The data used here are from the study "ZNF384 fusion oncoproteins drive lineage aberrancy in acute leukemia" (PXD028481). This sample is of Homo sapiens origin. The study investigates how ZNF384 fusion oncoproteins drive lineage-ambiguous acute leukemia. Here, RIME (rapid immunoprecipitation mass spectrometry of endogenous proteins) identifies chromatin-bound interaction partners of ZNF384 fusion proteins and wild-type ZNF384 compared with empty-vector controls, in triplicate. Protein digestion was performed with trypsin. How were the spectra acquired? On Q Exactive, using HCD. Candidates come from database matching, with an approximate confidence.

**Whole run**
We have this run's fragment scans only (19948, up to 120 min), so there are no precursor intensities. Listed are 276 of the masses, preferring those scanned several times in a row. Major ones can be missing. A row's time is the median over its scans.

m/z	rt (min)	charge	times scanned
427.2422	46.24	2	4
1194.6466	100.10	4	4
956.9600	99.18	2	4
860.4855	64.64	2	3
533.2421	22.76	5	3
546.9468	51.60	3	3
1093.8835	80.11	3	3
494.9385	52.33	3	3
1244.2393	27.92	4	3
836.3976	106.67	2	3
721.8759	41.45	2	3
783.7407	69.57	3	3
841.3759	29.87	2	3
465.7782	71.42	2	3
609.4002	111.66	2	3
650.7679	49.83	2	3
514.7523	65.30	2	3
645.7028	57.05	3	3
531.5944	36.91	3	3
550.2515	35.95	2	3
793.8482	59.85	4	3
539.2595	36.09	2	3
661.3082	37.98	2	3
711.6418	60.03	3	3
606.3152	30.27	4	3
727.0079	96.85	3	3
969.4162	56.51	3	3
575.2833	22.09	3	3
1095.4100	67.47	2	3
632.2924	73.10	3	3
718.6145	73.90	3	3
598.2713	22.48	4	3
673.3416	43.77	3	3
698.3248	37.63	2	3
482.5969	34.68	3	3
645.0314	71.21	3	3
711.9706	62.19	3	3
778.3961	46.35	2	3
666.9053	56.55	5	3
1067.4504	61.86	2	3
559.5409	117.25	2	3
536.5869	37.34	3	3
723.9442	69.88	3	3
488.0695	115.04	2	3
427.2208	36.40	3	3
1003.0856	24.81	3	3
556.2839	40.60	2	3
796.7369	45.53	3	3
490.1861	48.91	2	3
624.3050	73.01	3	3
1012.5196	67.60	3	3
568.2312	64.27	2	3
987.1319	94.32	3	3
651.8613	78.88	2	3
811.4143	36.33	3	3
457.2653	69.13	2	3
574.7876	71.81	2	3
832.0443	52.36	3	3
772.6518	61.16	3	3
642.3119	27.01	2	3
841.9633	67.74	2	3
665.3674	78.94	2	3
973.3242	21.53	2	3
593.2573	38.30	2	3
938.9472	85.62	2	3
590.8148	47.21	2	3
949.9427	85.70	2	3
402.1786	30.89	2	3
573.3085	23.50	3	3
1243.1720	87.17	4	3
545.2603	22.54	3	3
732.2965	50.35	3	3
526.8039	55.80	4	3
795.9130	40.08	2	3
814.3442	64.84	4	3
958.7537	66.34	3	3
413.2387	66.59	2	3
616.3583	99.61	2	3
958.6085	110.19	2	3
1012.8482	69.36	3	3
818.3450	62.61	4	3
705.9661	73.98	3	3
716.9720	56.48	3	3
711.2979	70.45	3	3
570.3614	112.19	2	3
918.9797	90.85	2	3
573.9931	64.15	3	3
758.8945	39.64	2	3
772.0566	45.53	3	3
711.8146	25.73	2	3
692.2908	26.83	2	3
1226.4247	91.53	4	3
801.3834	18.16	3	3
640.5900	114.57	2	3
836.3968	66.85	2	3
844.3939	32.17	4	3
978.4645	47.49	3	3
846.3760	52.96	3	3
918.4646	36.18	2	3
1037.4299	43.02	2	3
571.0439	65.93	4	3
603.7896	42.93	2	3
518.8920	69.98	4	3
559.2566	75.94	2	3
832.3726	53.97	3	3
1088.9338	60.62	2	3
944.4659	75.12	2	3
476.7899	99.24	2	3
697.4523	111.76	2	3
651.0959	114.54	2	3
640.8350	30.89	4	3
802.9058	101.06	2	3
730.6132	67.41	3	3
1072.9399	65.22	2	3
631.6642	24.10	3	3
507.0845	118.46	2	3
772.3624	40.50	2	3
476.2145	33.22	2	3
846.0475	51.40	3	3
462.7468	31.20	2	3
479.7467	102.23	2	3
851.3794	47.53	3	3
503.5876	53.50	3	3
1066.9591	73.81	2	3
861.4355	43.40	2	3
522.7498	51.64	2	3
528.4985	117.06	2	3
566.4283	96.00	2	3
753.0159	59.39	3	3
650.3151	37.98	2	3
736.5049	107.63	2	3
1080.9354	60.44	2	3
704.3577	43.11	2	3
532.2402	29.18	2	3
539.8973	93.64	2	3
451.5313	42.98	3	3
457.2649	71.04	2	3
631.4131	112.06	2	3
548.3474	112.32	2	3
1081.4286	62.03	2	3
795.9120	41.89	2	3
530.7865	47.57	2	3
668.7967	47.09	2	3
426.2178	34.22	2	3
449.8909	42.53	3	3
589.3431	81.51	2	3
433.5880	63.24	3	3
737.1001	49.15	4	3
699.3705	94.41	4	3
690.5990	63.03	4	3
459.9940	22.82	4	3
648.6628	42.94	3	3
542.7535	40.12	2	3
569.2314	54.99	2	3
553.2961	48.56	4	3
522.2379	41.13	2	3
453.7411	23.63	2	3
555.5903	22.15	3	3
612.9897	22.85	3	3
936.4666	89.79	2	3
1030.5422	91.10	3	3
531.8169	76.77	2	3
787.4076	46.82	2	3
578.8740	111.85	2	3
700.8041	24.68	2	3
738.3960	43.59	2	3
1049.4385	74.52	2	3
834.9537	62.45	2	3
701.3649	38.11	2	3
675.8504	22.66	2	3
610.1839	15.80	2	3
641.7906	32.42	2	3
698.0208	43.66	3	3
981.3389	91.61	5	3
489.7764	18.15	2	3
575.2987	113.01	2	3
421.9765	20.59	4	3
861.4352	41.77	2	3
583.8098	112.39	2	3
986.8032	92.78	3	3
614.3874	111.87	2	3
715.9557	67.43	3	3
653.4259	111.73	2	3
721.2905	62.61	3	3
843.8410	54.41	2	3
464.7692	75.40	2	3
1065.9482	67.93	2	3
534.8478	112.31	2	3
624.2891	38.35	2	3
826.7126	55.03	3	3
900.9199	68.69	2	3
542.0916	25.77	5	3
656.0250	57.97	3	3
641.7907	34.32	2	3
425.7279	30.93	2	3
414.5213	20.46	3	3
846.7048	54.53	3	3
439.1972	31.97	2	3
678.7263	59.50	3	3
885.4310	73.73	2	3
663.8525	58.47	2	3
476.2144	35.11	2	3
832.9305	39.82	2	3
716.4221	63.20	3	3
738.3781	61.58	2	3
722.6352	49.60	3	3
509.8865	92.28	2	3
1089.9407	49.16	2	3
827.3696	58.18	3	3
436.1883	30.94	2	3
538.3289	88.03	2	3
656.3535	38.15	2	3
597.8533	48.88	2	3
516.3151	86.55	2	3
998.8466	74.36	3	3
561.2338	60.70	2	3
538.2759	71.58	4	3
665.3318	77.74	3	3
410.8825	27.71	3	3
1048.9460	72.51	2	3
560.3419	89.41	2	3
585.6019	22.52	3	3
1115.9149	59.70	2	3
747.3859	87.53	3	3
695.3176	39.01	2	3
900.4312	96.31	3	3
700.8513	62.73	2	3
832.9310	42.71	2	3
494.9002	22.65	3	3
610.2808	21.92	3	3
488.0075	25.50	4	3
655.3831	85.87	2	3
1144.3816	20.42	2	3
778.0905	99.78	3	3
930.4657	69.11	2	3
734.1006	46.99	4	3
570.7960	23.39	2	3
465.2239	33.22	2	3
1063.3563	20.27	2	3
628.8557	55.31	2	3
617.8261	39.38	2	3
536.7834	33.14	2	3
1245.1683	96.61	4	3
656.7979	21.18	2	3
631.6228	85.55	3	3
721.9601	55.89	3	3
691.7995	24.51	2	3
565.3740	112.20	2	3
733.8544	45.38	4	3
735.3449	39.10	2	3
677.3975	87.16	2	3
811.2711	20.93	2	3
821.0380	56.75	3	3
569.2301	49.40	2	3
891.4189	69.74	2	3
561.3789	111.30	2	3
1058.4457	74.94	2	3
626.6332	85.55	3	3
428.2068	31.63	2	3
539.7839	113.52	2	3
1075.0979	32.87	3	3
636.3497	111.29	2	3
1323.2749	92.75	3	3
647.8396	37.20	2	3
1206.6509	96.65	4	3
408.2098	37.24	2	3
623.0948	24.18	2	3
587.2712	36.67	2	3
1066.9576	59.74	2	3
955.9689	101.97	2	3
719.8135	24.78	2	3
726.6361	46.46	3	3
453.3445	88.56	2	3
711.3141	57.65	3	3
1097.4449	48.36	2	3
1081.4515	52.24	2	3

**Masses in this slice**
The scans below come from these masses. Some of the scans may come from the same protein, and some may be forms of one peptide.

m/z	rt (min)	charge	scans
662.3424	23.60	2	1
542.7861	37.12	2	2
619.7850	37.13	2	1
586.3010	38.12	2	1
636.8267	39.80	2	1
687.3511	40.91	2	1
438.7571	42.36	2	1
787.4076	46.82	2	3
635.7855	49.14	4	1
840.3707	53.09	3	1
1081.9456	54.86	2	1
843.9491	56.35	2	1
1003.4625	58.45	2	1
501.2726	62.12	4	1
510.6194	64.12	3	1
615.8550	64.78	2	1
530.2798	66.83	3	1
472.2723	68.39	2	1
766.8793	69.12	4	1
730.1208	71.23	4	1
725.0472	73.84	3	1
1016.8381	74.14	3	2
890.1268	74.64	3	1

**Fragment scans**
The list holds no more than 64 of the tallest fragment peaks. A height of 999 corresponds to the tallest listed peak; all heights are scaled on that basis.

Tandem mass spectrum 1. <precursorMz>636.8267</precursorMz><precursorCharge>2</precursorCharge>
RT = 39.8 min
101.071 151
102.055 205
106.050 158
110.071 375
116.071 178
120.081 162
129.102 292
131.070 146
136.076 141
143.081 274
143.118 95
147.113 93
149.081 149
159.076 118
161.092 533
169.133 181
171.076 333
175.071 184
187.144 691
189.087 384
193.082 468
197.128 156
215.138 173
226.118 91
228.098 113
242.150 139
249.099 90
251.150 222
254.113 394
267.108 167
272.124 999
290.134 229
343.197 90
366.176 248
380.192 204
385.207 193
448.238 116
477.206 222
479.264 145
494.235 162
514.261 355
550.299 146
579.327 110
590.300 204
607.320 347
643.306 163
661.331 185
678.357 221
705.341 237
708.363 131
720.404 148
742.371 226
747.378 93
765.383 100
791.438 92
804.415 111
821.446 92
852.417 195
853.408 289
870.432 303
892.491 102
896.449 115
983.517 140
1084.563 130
Fragment assignments: imm(Q) at 101.071, imm(E) at 102.055, y1 at 106.050, imm(H) at 110.071, int AS at 159.076, a2 at 161.092, b2-H2O at 171.076, y2-H2O at 175.071, int TI-CO at 187.144, b2 at 189.087, y2 at 193.082, int TI-H2O at 197.128, int TI at 215.138, int IQ at 242.150, int EH-H2O at 249.099, int HL at 251.150, int EH at 267.108, b3-H2O at 272.124, b3 at 290.134, int TIQ at 343.197, int VEH at 366.176, int EHL at 380.192, b4-H2O at 385.207, int VEHL at 479.264, int QVEH at 494.235, y5 at 514.261, y6 at 643.306, y7 at 742.371, y8-H2O at 852.417, y8-NH3 at 853.408, y8 at 870.432, b8 at 896.449, y9 at 983.517, y10 at 1084.563
Possible sequences:
- TSTIQVEHLASS (high)
Source protein: Zinc finger protein 384 (ZNF384, Q8TF68)

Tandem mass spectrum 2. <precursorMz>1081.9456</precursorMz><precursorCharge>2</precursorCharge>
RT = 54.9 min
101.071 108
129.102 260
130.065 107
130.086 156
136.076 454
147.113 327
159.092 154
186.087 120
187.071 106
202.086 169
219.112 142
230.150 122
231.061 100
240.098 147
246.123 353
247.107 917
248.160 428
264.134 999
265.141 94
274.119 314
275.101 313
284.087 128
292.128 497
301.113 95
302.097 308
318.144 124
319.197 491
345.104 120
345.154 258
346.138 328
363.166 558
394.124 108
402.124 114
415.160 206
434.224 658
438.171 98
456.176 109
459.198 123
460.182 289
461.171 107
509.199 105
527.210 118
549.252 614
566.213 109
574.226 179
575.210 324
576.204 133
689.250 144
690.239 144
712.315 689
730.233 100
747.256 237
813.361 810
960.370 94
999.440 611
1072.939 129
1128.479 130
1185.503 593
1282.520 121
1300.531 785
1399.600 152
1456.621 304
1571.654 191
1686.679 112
Fragment assignments: a1 at 101.071, y1-H2O at 129.102, y1-NH3 at 130.086, imm(Y) at 136.076, y1 at 147.113, imm(W) at 159.092, int AN at 186.087, int GE at 187.071, y2-H2O at 230.150, int DN[+0.9840] at 231.061, y2 at 248.160, a2 at 264.134, b2-H2O at 274.119, b2-NH3 at 275.101, int DGE-H2O at 284.087, b2 at 292.128, int AND at 301.113, int DGE at 302.097, y3 at 319.197, int NDN[+0.9840] at 345.104, b3-H2O at 345.154, b3-NH3 at 346.138, b3 at 363.166, int YDD at 394.124, int NDN[+0.9840]G at 402.124, y4 at 434.224, b4-H2O at 459.198, b4-NH3 at 460.182, y5 at 549.252, b5-H2O at 574.226, b5-NH3 at 575.210, b6-H2O at 689.250, b6-NH3 at 690.239, y6 at 712.315, b7-NH3 at 747.256, y7 at 813.361, b9-H2O at 960.370, y8 at 999.440, parent-H2O^2 at 1072.939, y9 at 1128.479, y10 at 1185.503, y11-H2O at 1282.520, y11 at 1300.531, y12 at 1399.600, y13 at 1456.621, y14 at 1571.654, y15 at 1686.679
Possible sequences:
- QYANDN[+0.9840]GVDGEWTYDDATK (high)
Source protein: Immunoglobulin G-binding protein G (spg, P06654, Streptococcus sp.), a common contaminant

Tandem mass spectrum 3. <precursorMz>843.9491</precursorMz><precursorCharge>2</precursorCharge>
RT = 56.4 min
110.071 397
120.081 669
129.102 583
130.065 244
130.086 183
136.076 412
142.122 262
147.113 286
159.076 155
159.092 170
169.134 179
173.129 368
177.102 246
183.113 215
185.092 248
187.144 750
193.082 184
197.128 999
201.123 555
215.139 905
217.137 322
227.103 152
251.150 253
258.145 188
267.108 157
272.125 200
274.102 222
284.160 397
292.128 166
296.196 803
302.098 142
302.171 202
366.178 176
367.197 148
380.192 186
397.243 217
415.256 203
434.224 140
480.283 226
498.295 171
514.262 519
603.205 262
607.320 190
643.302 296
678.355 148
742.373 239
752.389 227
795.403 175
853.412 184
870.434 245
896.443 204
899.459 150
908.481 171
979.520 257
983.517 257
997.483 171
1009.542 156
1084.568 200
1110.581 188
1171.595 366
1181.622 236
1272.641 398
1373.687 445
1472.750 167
Compared with scan 1, this peptide measures about 414.24 Da heavier. The peaks in common include scan 1's y2, y5, y6, y7, y8, y9 and y10.
Fragment assignments: imm(H) at 110.071, int AS at 159.076, int TV-CO at 173.129, int TV-H2O at 183.113, a2 at 187.144, y2 at 193.082, b2-H2O at 197.128, int TV at 201.123, b2 at 215.139, int HL at 251.150, int EH at 267.108, int TVT-H2O at 284.160, b3-H2O at 296.196, int TVT at 302.171, int VEH at 366.178, int EHL at 380.192, b4-H2O at 397.243, b4 at 415.256, b5-H2O at 498.295, y5 at 514.262, y6 at 643.302, y7 at 742.373, y8-NH3 at 853.412, y8 at 870.434, y9 at 983.517, y10 at 1084.568, y11 at 1171.595, y12 at 1272.641, y13 at 1373.687, y14 at 1472.750
Possible sequences:
- LTVTTSTIQVEHLASS (high)
Source protein: Zinc finger protein 384 (ZNF384, Q8TF68)

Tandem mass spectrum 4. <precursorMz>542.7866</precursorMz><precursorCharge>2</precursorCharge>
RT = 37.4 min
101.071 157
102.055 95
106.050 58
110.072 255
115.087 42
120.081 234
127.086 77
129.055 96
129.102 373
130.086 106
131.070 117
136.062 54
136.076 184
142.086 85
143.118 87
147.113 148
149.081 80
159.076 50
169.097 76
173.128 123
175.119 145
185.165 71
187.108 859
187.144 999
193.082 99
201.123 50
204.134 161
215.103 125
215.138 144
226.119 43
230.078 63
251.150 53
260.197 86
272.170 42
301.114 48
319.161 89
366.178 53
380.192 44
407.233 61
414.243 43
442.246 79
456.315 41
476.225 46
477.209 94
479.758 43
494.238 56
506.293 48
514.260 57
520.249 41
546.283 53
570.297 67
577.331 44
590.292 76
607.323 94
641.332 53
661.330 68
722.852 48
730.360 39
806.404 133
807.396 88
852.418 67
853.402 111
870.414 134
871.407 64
Fragment assignments: imm(Q) at 101.071, imm(E) at 102.055, y1 at 106.050, imm(H) at 110.072, a2 at 187.144, y2 at 193.082, b2 at 215.138, int VEH at 366.178, int EHL at 380.192, int QVEH at 494.238, y5 at 514.260, y8-H2O at 852.418, y8-NH3 at 853.402, y8 at 870.414
Possible sequences:
- TIQVEHLASS (low)
Source protein: Zinc finger protein 384 (ZNF384, Q8TF68), if the peptide is right

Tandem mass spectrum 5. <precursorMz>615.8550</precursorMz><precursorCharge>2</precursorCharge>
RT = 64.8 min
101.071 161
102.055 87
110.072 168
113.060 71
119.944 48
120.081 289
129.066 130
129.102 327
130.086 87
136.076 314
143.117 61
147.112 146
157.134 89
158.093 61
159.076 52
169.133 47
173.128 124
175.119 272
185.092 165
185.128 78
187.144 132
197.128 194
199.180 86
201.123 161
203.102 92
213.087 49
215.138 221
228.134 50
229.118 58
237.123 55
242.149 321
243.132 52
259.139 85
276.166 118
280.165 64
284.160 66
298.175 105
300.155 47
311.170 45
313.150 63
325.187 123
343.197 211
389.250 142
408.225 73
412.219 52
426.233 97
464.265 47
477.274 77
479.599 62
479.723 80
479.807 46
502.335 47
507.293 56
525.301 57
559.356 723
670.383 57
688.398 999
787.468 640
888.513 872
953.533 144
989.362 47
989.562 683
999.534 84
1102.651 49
Fragment assignments: a2 at 101.071, imm(E) at 102.055, b2 at 129.066, int AL-CO at 157.134, y1-NH3 at 158.093, int TV-CO at 173.128, y1 at 175.119, int TT-H2O at 185.092, int AL at 185.128, int LT-CO at 187.144, int LT-H2O at 197.128, int TV at 201.123, int TT at 203.102, int LT at 215.138, int VE at 229.118, b3 at 242.149, y2-NH3 at 259.139, y2 at 276.166, int EGL at 300.155, b4-H2O at 325.187, b4 at 343.197, y3 at 389.250, b5-H2O at 426.233, y4 at 502.335, b6-H2O at 525.301, y5 at 559.356, y6-H2O at 670.383, y6 at 688.398, y7 at 787.468, y8 at 888.513, y9 at 989.562, y10 at 1102.651
Possible sequences:
- GALTTVEGLITR (high)
Source protein: Zinc finger protein ZPR1 (ZPR1, O75312)

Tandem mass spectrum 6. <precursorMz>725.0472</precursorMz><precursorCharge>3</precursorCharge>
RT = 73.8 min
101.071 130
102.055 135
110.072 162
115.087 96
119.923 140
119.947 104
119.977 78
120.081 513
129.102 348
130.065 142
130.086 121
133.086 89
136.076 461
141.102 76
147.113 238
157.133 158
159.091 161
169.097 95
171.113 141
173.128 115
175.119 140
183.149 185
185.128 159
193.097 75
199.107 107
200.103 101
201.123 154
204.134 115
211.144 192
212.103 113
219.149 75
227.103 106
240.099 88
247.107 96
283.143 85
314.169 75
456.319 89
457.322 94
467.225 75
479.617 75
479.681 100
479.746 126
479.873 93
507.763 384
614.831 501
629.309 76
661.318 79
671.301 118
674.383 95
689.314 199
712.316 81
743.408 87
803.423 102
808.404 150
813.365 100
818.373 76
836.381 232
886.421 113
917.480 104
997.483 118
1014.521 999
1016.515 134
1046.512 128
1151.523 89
Fragment assignments: imm(E) at 102.055, imm(F) at 120.081, y1-H2O at 129.102, y1-NH3 at 130.086, y1 at 147.113, a2 at 171.113, b2 at 199.107, y8^2 at 507.763, a6 at 661.318, b6-H2O at 671.301, y5 at 674.383, b6 at 689.314, y6 at 803.423, b7-H2O at 818.373, b7 at 836.381, y8 at 1014.521, b9 at 1046.512
Possible sequences:
- TPEDFVFPLLPNEELREK (high)
Source protein: E3 ubiquitin-protein ligase ARIH2 (ARIH2, O95376)

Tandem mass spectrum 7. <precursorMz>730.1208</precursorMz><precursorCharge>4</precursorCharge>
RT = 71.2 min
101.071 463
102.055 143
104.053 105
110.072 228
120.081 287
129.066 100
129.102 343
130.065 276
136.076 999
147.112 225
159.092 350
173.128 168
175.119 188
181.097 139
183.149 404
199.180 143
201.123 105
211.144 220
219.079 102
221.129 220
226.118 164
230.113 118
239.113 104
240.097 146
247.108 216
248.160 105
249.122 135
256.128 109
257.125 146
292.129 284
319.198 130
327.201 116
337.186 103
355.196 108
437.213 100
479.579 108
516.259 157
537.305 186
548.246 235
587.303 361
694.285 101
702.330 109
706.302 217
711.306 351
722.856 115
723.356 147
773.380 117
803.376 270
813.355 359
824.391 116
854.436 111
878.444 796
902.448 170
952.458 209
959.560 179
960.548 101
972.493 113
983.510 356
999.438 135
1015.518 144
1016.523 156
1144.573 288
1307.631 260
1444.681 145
Fragment assignments: imm(Q) at 101.071, imm(E) at 102.055, imm(H) at 110.072, imm(F) at 120.081, imm(Y) at 136.076, int VT-CO at 173.128, y1 at 175.119, int PL-CO at 183.149, int VT at 201.123, int PL at 211.144, int QP at 226.118, int TH at 239.113, int QQ at 257.125, b2 at 292.129, y4 at 516.259, b4 at 548.246, y5 at 587.303, b5-NH3 at 694.285, y6 at 702.330, b5 at 711.306, y12^2 at 722.856, y12^2 isotope at 723.356, y13^2 at 773.380, y7 at 803.376, b6 at 824.391, y15^2 at 878.444, y8 at 902.448, b7 at 952.458, y17^2 at 983.510, y9 at 1015.518, y9 isotope at 1016.523, y10 at 1144.573, y11 at 1307.631, y12 at 1444.681
Possible sequences:
- YQQQYLQPLPLTHYELVTDAFGHR (high)
Source protein: RNA-binding protein 15 (RBM15, Q96T37)

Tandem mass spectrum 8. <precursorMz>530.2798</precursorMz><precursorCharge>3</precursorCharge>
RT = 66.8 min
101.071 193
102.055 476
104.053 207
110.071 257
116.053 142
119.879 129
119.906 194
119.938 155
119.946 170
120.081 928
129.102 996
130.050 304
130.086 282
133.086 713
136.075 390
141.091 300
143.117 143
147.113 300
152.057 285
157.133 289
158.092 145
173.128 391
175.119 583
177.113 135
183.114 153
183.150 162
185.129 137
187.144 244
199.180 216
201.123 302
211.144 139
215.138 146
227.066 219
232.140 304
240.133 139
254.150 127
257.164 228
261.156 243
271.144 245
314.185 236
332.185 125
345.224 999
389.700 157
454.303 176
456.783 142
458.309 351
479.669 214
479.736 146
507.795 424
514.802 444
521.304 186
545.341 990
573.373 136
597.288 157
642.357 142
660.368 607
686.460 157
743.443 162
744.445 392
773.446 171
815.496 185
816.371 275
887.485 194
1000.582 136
Fragment assignments: a1 at 102.055, b1 at 130.050, y1-NH3 at 158.092, y1 at 175.119, b2-H2O at 227.066, y2 at 232.140, y3 at 345.224, y4 at 458.309, y5 at 545.341, y6-H2O at 642.357, y6 at 660.368, y7 at 773.446, b7 at 816.371, y8 at 887.485, y9 at 1000.582
Possible sequences:
- [+42.0106]-SDSEKLNLDSIIGR (high)
Source protein: Serine/threonine-protein phosphatase PP1-alpha catalytic subunit (PPP1CA, P62136)

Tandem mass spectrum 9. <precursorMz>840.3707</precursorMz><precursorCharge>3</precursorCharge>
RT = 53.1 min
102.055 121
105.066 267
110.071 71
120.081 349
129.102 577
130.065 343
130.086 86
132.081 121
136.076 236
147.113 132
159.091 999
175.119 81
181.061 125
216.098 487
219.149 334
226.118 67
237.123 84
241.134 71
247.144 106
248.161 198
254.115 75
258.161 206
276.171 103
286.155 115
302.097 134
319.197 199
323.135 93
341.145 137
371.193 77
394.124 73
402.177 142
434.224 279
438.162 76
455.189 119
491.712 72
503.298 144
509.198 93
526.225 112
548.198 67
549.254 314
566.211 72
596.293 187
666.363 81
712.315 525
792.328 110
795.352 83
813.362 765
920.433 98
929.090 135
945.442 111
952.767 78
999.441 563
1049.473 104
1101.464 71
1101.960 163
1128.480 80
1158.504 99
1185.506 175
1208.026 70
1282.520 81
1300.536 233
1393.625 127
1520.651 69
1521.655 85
Fragment assignments: imm(E) at 102.055, imm(F) at 120.081, y1-H2O at 129.102, y1-NH3 at 130.086, imm(Y) at 136.076, y1 at 147.113, imm(W) at 159.091, a2 at 219.149, b2 at 247.144, y2 at 248.161, int FK at 276.171, int DGE at 302.097, y3 at 319.197, int YDD at 394.124, y4 at 434.224, y8-NH3^2 at 491.712, b4 at 503.298, y5 at 549.254, b5 at 666.363, y6 at 712.315, y7-H2O at 795.352, y7 at 813.362, y8 at 999.441, y9 at 1128.480, y10 at 1185.506, y11-H2O at 1282.520, y11 at 1300.536, b14 at 1520.651, b14 isotope at 1521.655
Possible sequences:
- VFKQYAN[-17.0265]DNGVDGEWTYDDATK (very low)
- VFKQYANDN[-17.0265]GVDGEWTYDDATK (very low)
Same sequence; the site is what is uncertain.
Source protein: Immunoglobulin G-binding protein G (spg, P06654, Streptococcus sp.), a common contaminant, if the peptide is right

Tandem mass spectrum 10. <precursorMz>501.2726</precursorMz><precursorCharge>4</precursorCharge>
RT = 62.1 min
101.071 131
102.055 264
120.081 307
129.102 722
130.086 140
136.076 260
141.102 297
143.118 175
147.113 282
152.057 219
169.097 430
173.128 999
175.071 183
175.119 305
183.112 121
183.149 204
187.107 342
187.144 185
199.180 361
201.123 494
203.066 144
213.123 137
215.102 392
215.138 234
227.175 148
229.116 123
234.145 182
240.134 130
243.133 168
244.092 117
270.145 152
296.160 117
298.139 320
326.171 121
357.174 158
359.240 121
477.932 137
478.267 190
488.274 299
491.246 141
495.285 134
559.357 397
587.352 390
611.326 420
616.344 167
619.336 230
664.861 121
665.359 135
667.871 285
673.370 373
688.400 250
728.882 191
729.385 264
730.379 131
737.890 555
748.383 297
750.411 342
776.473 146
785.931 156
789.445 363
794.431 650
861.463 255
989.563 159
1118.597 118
Fragment assignments: imm(Q) at 101.071, imm(E) at 102.055, y1-H2O at 129.102, y1-NH3 at 130.086, y1 at 147.113, a2 at 187.107, b2 at 215.102, y2 at 234.145, int LEN at 357.174, y4 at 491.246, y8^2 at 495.285, y10^2 at 616.344, y5 at 619.336, y11-NH3^2 at 664.861, y11-NH3^2 isotope at 665.359, y11^2 at 673.370, y12-H2O^2 at 728.882, y12-H2O^2 isotope at 729.385, y6-H2O at 730.379, y12^2 at 737.890, y6 at 748.383, y13^2 at 794.431, y7 at 861.463, y8 at 989.563, y9 at 1118.597
Possible sequences:
- VDSLLENLEKIEKEQSK (high)
Source protein: Heterogeneous nuclear ribonucleoproteins C1/C2 (HNRNPC, P07910) (or a close relative)

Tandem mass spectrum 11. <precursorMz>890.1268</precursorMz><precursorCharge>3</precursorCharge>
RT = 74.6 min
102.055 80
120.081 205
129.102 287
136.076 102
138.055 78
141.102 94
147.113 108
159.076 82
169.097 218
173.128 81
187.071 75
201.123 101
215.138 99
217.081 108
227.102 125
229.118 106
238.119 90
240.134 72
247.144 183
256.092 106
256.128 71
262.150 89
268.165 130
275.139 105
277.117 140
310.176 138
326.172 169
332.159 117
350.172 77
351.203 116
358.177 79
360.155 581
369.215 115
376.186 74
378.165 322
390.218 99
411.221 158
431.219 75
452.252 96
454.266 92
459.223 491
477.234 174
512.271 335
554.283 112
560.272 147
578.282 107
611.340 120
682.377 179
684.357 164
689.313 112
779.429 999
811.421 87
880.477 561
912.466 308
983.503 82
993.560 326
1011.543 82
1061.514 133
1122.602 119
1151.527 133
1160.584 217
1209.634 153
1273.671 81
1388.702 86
Fragment assignments: a1 at 102.055, imm(F) at 120.081, y1-H2O at 129.102, imm(Y) at 136.076, int PA-CO at 141.102, y1 at 147.113, int AS at 159.076, int PA at 169.097, int TV-CO at 173.128, int DA at 187.071, int TV at 201.123, int LT at 215.138, int SE at 217.081, int PE at 227.102, int EV at 229.118, int PAV at 268.165, b2 at 277.117, y2 at 310.176, int PEV at 326.172, a3 at 350.172, b3-H2O at 360.155, int TPAV at 369.215, b3 at 378.165, y7^2 at 390.218, y3 at 411.221, int KPEV at 454.266, b4-H2O at 459.223, b4 at 477.234, y4 at 512.271, int PEVID at 554.283, b5-H2O at 560.272, b5 at 578.282, y5 at 611.340, y6 at 682.377, b6-H2O at 689.313, y7 at 779.429, y8 at 880.477, y9 at 993.560, b9 at 1061.514, y10 at 1122.602, b10 at 1160.584, y11 at 1209.634, b11 at 1273.671, b12 at 1388.702
Possible sequences:
- [+27.9949]-TFTVTEKPEVIDASELTPAVTTYK (fairly high)
Source protein: Immunoglobulin G-binding protein G (spg, P06654, Streptococcus sp.), a common contaminant

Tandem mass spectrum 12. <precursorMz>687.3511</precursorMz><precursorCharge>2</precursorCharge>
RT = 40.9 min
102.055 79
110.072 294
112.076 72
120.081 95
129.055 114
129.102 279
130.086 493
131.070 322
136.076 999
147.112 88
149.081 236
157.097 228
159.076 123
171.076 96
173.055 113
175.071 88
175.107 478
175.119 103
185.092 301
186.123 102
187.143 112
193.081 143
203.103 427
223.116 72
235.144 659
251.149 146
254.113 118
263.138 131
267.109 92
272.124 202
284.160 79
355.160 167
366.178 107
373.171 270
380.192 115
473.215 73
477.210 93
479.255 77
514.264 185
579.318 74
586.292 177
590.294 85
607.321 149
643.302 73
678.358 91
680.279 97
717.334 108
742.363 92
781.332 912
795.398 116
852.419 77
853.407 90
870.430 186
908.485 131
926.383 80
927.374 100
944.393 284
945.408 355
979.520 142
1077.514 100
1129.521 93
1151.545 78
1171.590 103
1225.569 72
Compared with scan 1, the neutral mass is about 101.05 Da heavier. Shared peaks include that scan's y2, y5, y6, y7 and y8.
Fragment assignments: imm(E) at 102.055, imm(H) at 110.072, y2-H2O at 175.071, a2 at 175.107, b2-H2O at 185.092, y2 at 193.081, b2 at 203.103, b3-H2O at 272.124, int VEH at 366.178, b4-H2O at 373.171, int EHL at 380.192, y5 at 514.264, y11^2 at 586.292, y6 at 643.302, y7 at 742.363, y8-H2O at 852.419, y8-NH3 at 853.407, y8 at 870.430, y11 at 1171.590
Possible sequences:
- TTSTIQVEHLASS (high)
Source protein: Zinc finger protein 384 (ZNF384, Q8TF68)

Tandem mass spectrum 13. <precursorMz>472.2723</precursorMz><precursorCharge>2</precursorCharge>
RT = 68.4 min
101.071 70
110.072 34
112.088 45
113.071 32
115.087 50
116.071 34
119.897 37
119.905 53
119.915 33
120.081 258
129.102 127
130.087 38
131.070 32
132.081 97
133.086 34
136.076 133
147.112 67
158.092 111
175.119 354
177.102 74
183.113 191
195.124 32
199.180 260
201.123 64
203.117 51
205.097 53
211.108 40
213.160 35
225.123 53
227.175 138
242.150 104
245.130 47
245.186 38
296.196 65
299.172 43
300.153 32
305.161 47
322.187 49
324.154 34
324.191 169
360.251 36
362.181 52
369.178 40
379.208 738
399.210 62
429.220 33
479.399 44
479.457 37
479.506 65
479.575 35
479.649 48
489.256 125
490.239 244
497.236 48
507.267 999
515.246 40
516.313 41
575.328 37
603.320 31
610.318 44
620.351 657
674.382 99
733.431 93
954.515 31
Fragment assignments: imm(Q) at 101.071, imm(R-NH3) at 112.088, imm(F) at 120.081, y1-NH3 at 158.092, y1 at 175.119, int GF-CO at 177.102, a2 at 183.113, int II-CO at 199.180, int GF at 205.097, b2 at 211.108, int VI at 213.160, int II at 227.175, int IQ at 242.150, a3 at 296.196, int IQG at 299.172, y2-NH3 at 305.161, y2 at 322.187, b3 at 324.191, y3-NH3 at 362.181, y3 at 379.208, y4-H2O at 489.256, y4-NH3 at 490.239, y4 at 507.267, y5-NH3 at 603.320, y5 at 620.351, y6 at 733.431
Possible sequences:
- [-17.0265]-QVIIQGFR (high)
Source protein: Structural maintenance of chromosomes protein 3 (SMC3, Q9UQE7)

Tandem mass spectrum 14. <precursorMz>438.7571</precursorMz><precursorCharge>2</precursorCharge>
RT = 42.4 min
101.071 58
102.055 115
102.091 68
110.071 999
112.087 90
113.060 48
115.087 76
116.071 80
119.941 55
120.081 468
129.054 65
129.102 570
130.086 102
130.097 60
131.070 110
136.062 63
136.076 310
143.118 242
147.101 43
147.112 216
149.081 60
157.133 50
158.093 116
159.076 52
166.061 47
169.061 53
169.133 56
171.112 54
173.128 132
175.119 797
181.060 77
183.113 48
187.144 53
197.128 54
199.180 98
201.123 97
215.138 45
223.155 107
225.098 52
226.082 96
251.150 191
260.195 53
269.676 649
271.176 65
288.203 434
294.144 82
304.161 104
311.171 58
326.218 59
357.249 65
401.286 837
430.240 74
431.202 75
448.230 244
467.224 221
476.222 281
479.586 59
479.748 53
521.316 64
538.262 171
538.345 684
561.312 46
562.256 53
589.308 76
Fragment assignments: imm(Q) at 101.071, imm(H) at 110.071, imm(R-NH3) at 112.087, y1-NH3 at 158.093, y1 at 175.119, int IH-CO at 223.155, b2 at 226.082, int IH at 251.150, y4^2 at 269.676, y2-NH3 at 271.176, y2 at 288.203, a3 at 311.171, y5^2 at 326.218, y3 at 401.286, parent-NH3^2 at 430.240, a4 at 448.230, b4 at 476.222, y4-NH3 at 521.316, y4 at 538.345, a5 at 561.312, b5 at 589.308
Possible sequences:
- [-17.0265]-QNIHLIR (high)
Source protein: Probable ribosome biogenesis protein RLP24 (RSL24D1, Q9UHA3)

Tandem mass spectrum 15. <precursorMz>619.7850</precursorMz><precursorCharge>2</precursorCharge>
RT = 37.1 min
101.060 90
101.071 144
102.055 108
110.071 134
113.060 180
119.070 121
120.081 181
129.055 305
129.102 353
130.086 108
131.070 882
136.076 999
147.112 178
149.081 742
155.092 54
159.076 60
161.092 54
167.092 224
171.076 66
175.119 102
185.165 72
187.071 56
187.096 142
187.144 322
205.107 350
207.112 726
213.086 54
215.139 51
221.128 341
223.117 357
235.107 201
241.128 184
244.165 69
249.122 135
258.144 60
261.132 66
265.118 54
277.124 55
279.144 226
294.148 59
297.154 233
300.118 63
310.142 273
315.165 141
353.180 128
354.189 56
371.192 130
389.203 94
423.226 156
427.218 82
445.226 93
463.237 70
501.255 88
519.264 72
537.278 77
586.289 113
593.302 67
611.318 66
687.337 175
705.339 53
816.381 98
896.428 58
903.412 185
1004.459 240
Fragment assignments: imm(E) at 102.055, y1-H2O at 129.102, y1-NH3 at 130.086, imm(Y) at 136.076, y1 at 147.112, a2 at 207.112, b2 at 235.107, y2 at 310.142, y3 at 423.226, y4 at 586.289, y5 at 687.337, y6 at 816.381, y7 at 903.412, y8 at 1004.459
Possible sequences:
- AYTSETYLM[+31.9898]K (fairly high)
Source protein: Zinc finger protein 384 (ZNF384, Q8TF68) (or a close relative)

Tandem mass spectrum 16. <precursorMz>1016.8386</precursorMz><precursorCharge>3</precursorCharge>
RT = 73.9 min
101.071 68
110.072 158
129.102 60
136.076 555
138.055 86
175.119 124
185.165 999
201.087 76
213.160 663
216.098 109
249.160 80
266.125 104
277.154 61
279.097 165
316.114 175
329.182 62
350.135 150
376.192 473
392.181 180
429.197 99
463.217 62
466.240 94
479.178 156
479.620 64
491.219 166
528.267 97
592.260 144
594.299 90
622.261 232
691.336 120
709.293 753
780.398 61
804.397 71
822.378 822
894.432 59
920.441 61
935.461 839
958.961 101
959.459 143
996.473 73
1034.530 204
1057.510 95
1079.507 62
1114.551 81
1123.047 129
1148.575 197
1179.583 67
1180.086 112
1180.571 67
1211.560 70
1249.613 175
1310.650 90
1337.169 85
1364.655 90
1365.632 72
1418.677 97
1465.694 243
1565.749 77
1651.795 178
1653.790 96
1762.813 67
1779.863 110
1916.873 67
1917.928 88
Fragment assignments: imm(Q) at 101.071, imm(H) at 110.072, imm(Y) at 136.076, y1 at 175.119, a2 at 185.165, int AE at 201.087, b2 at 213.160, int SQ at 216.098, int LY-CO at 249.160, int HQ at 266.125, int LY at 277.154, int YD at 279.097, int DAE at 316.114, int ISQ at 329.182, int YDA at 350.135, y3 at 376.192, int LYD at 392.181, int DAEI at 429.197, int LYDA at 463.217, int SQIH at 466.240, int YDAE at 479.178, y4 at 491.219, y5 at 622.261, b6 at 691.336, y6 at 709.293, y7 at 822.378, y8 at 935.461, y17^2 at 958.961, y17^2 isotope at 959.459, y9 at 1034.530, y20^2 at 1123.047, y10 at 1148.575, y21^2 at 1179.583, y21^2 isotope at 1180.086, y11 at 1249.613, b24^2 at 1337.169, y12 at 1364.655, y25^2 at 1418.677, y13 at 1465.694, y15 at 1651.795, y16-NH3 at 1762.813, y16 at 1779.863
Possible sequences:
- VLYDAEISQIHQSVTDTNVILSMDNSR (high)
Source protein: Keratin, type II cytoskeletal 2 epidermal (KRT2, P35908) (or a close relative)

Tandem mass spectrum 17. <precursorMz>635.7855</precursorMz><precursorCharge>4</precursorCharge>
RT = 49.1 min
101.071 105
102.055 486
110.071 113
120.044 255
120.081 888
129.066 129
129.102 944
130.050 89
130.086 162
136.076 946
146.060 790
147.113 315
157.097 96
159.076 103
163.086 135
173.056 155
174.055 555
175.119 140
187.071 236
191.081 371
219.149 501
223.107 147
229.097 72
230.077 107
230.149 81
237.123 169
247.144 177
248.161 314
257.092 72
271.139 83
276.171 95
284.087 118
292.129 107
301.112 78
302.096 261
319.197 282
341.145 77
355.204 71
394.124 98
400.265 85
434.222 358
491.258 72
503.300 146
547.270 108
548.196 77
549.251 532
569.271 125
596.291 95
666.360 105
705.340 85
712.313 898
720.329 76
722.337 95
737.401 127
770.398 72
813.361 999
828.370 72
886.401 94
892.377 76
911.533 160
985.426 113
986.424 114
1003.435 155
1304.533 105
Against scan 2, this peptide measures about 377.24 Da heavier. Shared peaks include scan 2's y1, y2, y3, y4, y5, y6 and y7.
Fragment assignments: imm(Q) at 101.071, imm(E) at 102.055, imm(F) at 120.081, y1-H2O at 129.102, y1-NH3 at 130.086, imm(Y) at 136.076, y1 at 147.113, int GV at 157.097, int GE-CO at 159.076, int DG at 173.056, int GE at 187.071, a2 at 219.149, int ND at 230.077, y2-H2O at 230.149, b2 at 247.144, y2 at 248.161, int NGV at 271.139, int FK at 276.171, int DGE-H2O at 284.087, int QY at 292.129, int AND at 301.112, int DGE at 302.096, y3 at 319.197, int YDD at 394.124, y4 at 434.222, int KQYA at 491.258, b4 at 503.300, y5 at 549.251, b10^2 at 569.271, b5 at 666.360, y6 at 712.313, b6 at 737.401, y7 at 813.361, y8-H2O at 985.426, y8-H2O isotope at 986.424, y8 at 1003.435, y11 at 1304.533
Possible sequences:
- VFKQYANDNGVDGEW[+3.9949]TYDDATK (fairly high)
Source protein: Immunoglobulin G-binding protein G (spg, P06654, Streptococcus sp.), a common contaminant

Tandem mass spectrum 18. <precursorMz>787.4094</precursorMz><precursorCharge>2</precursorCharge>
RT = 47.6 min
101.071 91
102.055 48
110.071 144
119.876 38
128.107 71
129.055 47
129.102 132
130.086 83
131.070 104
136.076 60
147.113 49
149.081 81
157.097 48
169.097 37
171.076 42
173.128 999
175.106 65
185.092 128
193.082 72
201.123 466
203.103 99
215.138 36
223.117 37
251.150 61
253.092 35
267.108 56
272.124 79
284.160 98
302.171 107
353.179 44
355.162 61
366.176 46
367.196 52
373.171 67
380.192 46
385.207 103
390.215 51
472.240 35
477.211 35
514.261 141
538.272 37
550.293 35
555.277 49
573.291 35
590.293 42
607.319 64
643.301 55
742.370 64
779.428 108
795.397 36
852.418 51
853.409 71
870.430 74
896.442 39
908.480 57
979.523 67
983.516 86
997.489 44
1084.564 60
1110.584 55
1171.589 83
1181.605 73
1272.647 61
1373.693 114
Compared with scan 3, this peptide measures about 113.08 Da lighter. Shared peaks include that scan's y6, y7, y8, y9, y10, y11, y12 and y13. Shifted by that mass: that scan's b4 to 302.171 (b3 here).
Fragment assignments: imm(Q) at 101.071, imm(E) at 102.055, imm(H) at 110.071, a2 at 173.128, int TT-CO at 175.106, int TT-H2O at 185.092, y2 at 193.082, b2 at 201.123, int TT at 203.103, int TI at 215.138, int HL at 251.150, int EH at 267.108, b3-H2O at 284.160, b3 at 302.171, int VEH at 366.176, int EHL at 380.192, b4-H2O at 385.207, b5-H2O at 472.240, y5 at 514.261, b6-H2O at 573.291, y6 at 643.301, y7 at 742.370, y8-H2O at 852.418, y8-NH3 at 853.409, y8 at 870.430, y9 at 983.516, y10 at 1084.564, y11 at 1171.589, y12 at 1272.647, y13 at 1373.693
Possible sequences:
- TVTTSTIQVEHLASS (high)
Source protein: Zinc finger protein 384 (ZNF384, Q8TF68)

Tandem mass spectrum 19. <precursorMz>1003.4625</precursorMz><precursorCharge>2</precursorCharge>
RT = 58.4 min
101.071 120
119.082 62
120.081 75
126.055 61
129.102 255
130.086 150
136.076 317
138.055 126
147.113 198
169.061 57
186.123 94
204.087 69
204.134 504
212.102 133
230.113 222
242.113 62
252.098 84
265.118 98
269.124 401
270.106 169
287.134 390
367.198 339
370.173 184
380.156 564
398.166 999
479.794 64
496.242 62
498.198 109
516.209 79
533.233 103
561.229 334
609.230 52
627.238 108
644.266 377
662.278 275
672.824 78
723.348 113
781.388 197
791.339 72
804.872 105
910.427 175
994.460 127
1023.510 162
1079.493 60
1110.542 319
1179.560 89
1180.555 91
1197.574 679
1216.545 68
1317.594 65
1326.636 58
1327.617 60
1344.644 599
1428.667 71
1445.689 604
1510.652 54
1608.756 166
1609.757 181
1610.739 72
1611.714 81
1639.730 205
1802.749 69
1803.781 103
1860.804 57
Fragment assignments: imm(Q) at 101.071, imm(F) at 120.081, y1-H2O at 129.102, y1-NH3 at 130.086, imm(Y) at 136.076, y1 at 147.113, b2 at 169.061, y2-H2O at 186.123, y2 at 204.134, int TQ-H2O at 212.102, int TQ at 230.113, a3 at 242.113, b3-H2O at 252.098, int YT at 265.118, int GTQ-H2O at 269.124, b3 at 270.106, int GTQ at 287.134, y3 at 367.198, a4 at 370.173, b4-H2O at 380.156, b4 at 398.166, y4 at 496.242, a5 at 533.233, b5 at 561.229, b6-H2O at 644.266, b6 at 662.278, y11^2 at 672.824, y12^2 at 723.348, y6 at 781.388, b7-H2O at 791.339, y13^2 at 804.872, y7 at 910.427, parent-H2O^2 at 994.460, y8 at 1023.510, y9 at 1110.542, y10-H2O at 1179.560, y10-NH3 at 1180.555, y10 at 1197.574, y11-H2O at 1326.636, y11-NH3 at 1327.617, y11 at 1344.644, y12-NH3 at 1428.667, y12 at 1445.689, y13 at 1608.756, y13 isotope at 1609.757, b14 at 1639.730
Possible sequences:
- [-17.0265]-QGTQYTFSSIEREEYGK (high)
Source protein: FACT complex subunit SSRP1 (SSRP1, Q08945)

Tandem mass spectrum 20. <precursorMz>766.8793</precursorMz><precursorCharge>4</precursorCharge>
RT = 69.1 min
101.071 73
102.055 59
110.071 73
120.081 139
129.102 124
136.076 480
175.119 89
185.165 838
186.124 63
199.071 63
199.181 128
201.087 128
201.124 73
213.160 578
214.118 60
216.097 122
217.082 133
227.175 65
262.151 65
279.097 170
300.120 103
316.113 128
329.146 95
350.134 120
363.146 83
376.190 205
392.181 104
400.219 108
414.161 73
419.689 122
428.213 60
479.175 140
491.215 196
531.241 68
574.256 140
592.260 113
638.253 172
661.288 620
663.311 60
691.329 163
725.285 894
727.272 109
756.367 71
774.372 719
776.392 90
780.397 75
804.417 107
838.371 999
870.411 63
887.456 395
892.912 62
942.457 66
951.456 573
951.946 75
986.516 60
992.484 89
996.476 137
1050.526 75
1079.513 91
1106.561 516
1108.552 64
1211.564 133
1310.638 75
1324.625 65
Compared with scan 16, this peptide measures about 15.99 Da heavier. Shared peaks include scan 16's b2, b6, y1, y3 and y4. Shifted by that mass: that scan's y5 to 638.253, y6 to 725.285, y7 to 838.371, y8 to 951.456, y9 to 1050.526.
Fragment assignments: imm(Q) at 101.071, imm(E) at 102.055, imm(H) at 110.071, imm(Y) at 136.076, y1 at 175.119, a2 at 185.165, int NV-CO at 186.124, int TD-H2O at 199.071, int IL-CO at 199.181, int AE at 201.087, int IS at 201.124, b2 at 213.160, int NV at 214.118, int SQ at 216.097, int TD at 217.082, int IL at 227.175, y2 at 262.151, int YD at 279.097, int DAE at 316.113, int YDA at 350.134, y6^2 at 363.146, y3 at 376.190, int LYD at 392.181, y7^2 at 419.689, int YDAE at 479.175, y4 at 491.215, y5-CH4SO at 574.256, y5 at 638.253, y6-CH4SO at 661.288, b6 at 691.329, y6 at 725.285, y7-CH4SO at 774.372, b7 at 804.417, y7 at 838.371, y8-CH4SO at 887.456, b17-NH3^2 at 942.457, y8 at 951.456, y9 at 1050.526
Possible sequences:
- VLYDAEISQIHQSVTDTNVILSM[+15.9949]DNSR (fairly high)
Source protein: Keratin, type II cytoskeletal 2 epidermal (KRT2, P35908) (or a close relative)

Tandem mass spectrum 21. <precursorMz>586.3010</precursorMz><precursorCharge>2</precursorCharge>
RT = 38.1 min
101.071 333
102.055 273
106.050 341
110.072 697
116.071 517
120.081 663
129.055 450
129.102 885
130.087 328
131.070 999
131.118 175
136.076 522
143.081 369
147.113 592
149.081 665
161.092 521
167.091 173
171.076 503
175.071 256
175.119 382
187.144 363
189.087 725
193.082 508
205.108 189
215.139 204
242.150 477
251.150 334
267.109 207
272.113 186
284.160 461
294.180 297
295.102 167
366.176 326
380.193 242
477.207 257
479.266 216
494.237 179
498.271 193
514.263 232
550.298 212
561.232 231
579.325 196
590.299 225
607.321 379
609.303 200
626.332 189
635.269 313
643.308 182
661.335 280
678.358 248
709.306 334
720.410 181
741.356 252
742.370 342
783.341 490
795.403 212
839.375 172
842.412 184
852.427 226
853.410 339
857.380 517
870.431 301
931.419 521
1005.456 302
Compared with scan 1, the neutral mass is about 101.05 Da lighter. Shared peaks include that scan's y1, y2, y5, y6, y7 and y8. Shifted by that mass: that scan's b3 to 189.087 (b2 here), b8 to 795.403 (b7 here).
Fragment assignments: imm(Q) at 101.071, imm(E) at 102.055, y1 at 106.050, imm(H) at 110.072, a2 at 161.092, b2-H2O at 171.076, y2-H2O at 175.071, b2 at 189.087, y2 at 193.082, b3-H2O at 284.160, int VEH at 366.176, int EHL at 380.193, int QVEH at 494.237, y5 at 514.263, y6 at 643.308, y7 at 742.370, b7 at 795.403, y8-H2O at 852.427, y8-NH3 at 853.410, y8 at 870.431
Possible sequences:
- STIQVEHLASS (high)
Source protein: Zinc finger protein 384 (ZNF384, Q8TF68)

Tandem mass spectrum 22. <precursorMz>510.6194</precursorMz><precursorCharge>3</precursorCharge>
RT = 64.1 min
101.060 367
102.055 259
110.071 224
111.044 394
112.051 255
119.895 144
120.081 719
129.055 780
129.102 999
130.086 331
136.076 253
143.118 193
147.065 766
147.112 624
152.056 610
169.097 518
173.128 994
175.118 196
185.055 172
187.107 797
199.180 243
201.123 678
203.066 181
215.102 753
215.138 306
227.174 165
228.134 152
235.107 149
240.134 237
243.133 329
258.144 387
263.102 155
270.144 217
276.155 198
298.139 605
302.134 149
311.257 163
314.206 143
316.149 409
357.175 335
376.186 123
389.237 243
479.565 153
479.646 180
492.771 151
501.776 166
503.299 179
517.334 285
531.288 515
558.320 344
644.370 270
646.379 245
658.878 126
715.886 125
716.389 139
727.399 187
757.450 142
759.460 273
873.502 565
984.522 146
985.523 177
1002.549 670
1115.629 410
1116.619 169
Against scan 10, this peptide measures about 472.22 Da lighter. Shared peaks include scan 10's b2 and y1. Shifted by that mass, divided by the ion's charge: that scan's y6 to 276.155 (y2 here), y7 to 389.237 (y3 here), y8 to 517.334 (y4 here), y9 to 646.379 (y5 here), y12^2 to 501.776 (y8^2 here).
Fragment assignments: imm(E) at 102.055, y1-H2O at 129.102, y1-NH3 at 130.086, y1 at 147.112, a2 at 187.107, b2 at 215.102, y2-H2O at 258.144, y2 at 276.155, int DSL-H2O at 298.139, b3 at 302.134, int SLL at 314.206, int DSL at 316.149, int LEN at 357.175, y3 at 389.237, y8-H2O^2 at 492.771, y8^2 at 501.776, y4 at 517.334, y9^2 at 558.320, y5 at 646.379, y12^2 at 715.886, y12^2 isotope at 716.389, y6 at 759.460, y7 at 873.502, y8-NH3 at 985.523, y8 at 1002.549, y9 at 1115.629
Possible sequences:
- VDSLLENLEKIEK (high)
Source protein: Heterogeneous nuclear ribonucleoproteins C1/C2 (HNRNPC, P07910) (or a close relative)

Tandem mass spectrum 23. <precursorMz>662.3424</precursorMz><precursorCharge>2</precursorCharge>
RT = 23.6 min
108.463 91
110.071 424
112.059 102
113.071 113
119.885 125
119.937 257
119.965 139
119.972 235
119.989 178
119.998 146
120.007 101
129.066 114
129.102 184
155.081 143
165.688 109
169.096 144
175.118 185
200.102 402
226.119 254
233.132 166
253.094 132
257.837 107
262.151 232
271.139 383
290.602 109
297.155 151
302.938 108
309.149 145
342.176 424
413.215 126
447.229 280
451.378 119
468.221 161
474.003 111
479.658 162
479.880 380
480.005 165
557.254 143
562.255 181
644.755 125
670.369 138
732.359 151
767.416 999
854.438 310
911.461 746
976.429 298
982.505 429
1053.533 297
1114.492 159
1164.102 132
Fragment assignments: b2 at 129.066, int PG at 155.081, y1 at 175.118, b3 at 200.102, int PGA at 226.119, b4 at 271.139, int PGAA at 297.155, b5 at 342.176, b6 at 413.215, y11-H2O^2 at 447.229, y8 at 670.369, y9 at 767.416, y10 at 854.438, y11 at 911.461, y12 at 982.505, y13 at 1053.533
Possible sequences:
- GAAAAAGSPGPGAAAAR (high)
Source protein: Forkhead box protein D2 (FOXD2, O60548)

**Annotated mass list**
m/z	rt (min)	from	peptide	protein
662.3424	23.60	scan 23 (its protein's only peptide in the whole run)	GAAAAAGSPGPGAAAAR	FOXD2 (rests on one peptide)
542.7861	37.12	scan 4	TIQVEHLASS (only a guess)	ZNF384, if the peptide is right
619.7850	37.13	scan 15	AYTSETYLM[+31.9898]K	ZNF384 (or a close relative)
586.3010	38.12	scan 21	STIQVEHLASS	ZNF384
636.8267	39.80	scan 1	TSTIQVEHLASS	ZNF384
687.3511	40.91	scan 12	TTSTIQVEHLASS	ZNF384
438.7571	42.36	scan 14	[-17.0265]-QNIHLIR	RSL24D1
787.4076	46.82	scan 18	TVTTSTIQVEHLASS	ZNF384
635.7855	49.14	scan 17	VFKQYANDNGVDGEW[+3.9949]TYDDATK	spg of Streptococcus sp., a contaminant
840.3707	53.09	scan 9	VFKQYAN[-17.0265]DNGVDGEWTYDDATK (only a guess)	spg of Streptococcus sp., a contaminant, if the peptide is right
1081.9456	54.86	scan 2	QYANDN[+0.9840]GVDGEWTYDDATK	spg of Streptococcus sp., a contaminant
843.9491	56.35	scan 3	LTVTTSTIQVEHLASS	ZNF384
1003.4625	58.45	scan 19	[-17.0265]-QGTQYTFSSIEREEYGK	SSRP1
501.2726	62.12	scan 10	VDSLLENLEKIEKEQSK	HNRNPC (or a close relative)
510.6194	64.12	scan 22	VDSLLENLEKIEK	HNRNPC (or a close relative)
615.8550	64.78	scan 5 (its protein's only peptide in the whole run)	GALTTVEGLITR	ZPR1 (rests on one peptide)
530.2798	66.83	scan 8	[+42.0106]-SDSEKLNLDSIIGR	PPP1CA
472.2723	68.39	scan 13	[-17.0265]-QVIIQGFR	SMC3
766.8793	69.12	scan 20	VLYDAEISQIHQSVTDTNVILSM[+15.9949]DNSR	KRT2 (or a close relative)
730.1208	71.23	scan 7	YQQQYLQPLPLTHYELVTDAFGHR	RBM15
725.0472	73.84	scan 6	TPEDFVFPLLPNEELREK	ARIH2
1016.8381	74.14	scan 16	VLYDAEISQIHQSVTDTNVILSMDNSR	KRT2 (or a close relative)
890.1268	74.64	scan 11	[+27.9949]-TFTVTEKPEVIDASELTPAVTTYK	spg of Streptococcus sp., a contaminant

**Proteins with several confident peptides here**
- Scans 1, 3, 12, 15, 18 and 21: 6 peptides of Zinc finger protein 384 (ZNF384, Q8TF68). These scans cover residues 441-450 and 562-577 of its 577 residues. 1 of the peptides could also come from a close relative. Scan 4 may belong here too.
- Scans 2, 11 and 17: 3 peptides of Immunoglobulin G-binding protein G (spg, P06654, Streptococcus sp.), a common contaminant. These scans cover residues 255-300 of its 448 residues. Scan 9 may belong here too.
- Scans 10 and 22: 2 peptides of Heterogeneous nuclear ribonucleoproteins C1/C2 (HNRNPC, P07910). These scans cover residues 207-223 of its 306 residues. Each could also come from a close relative.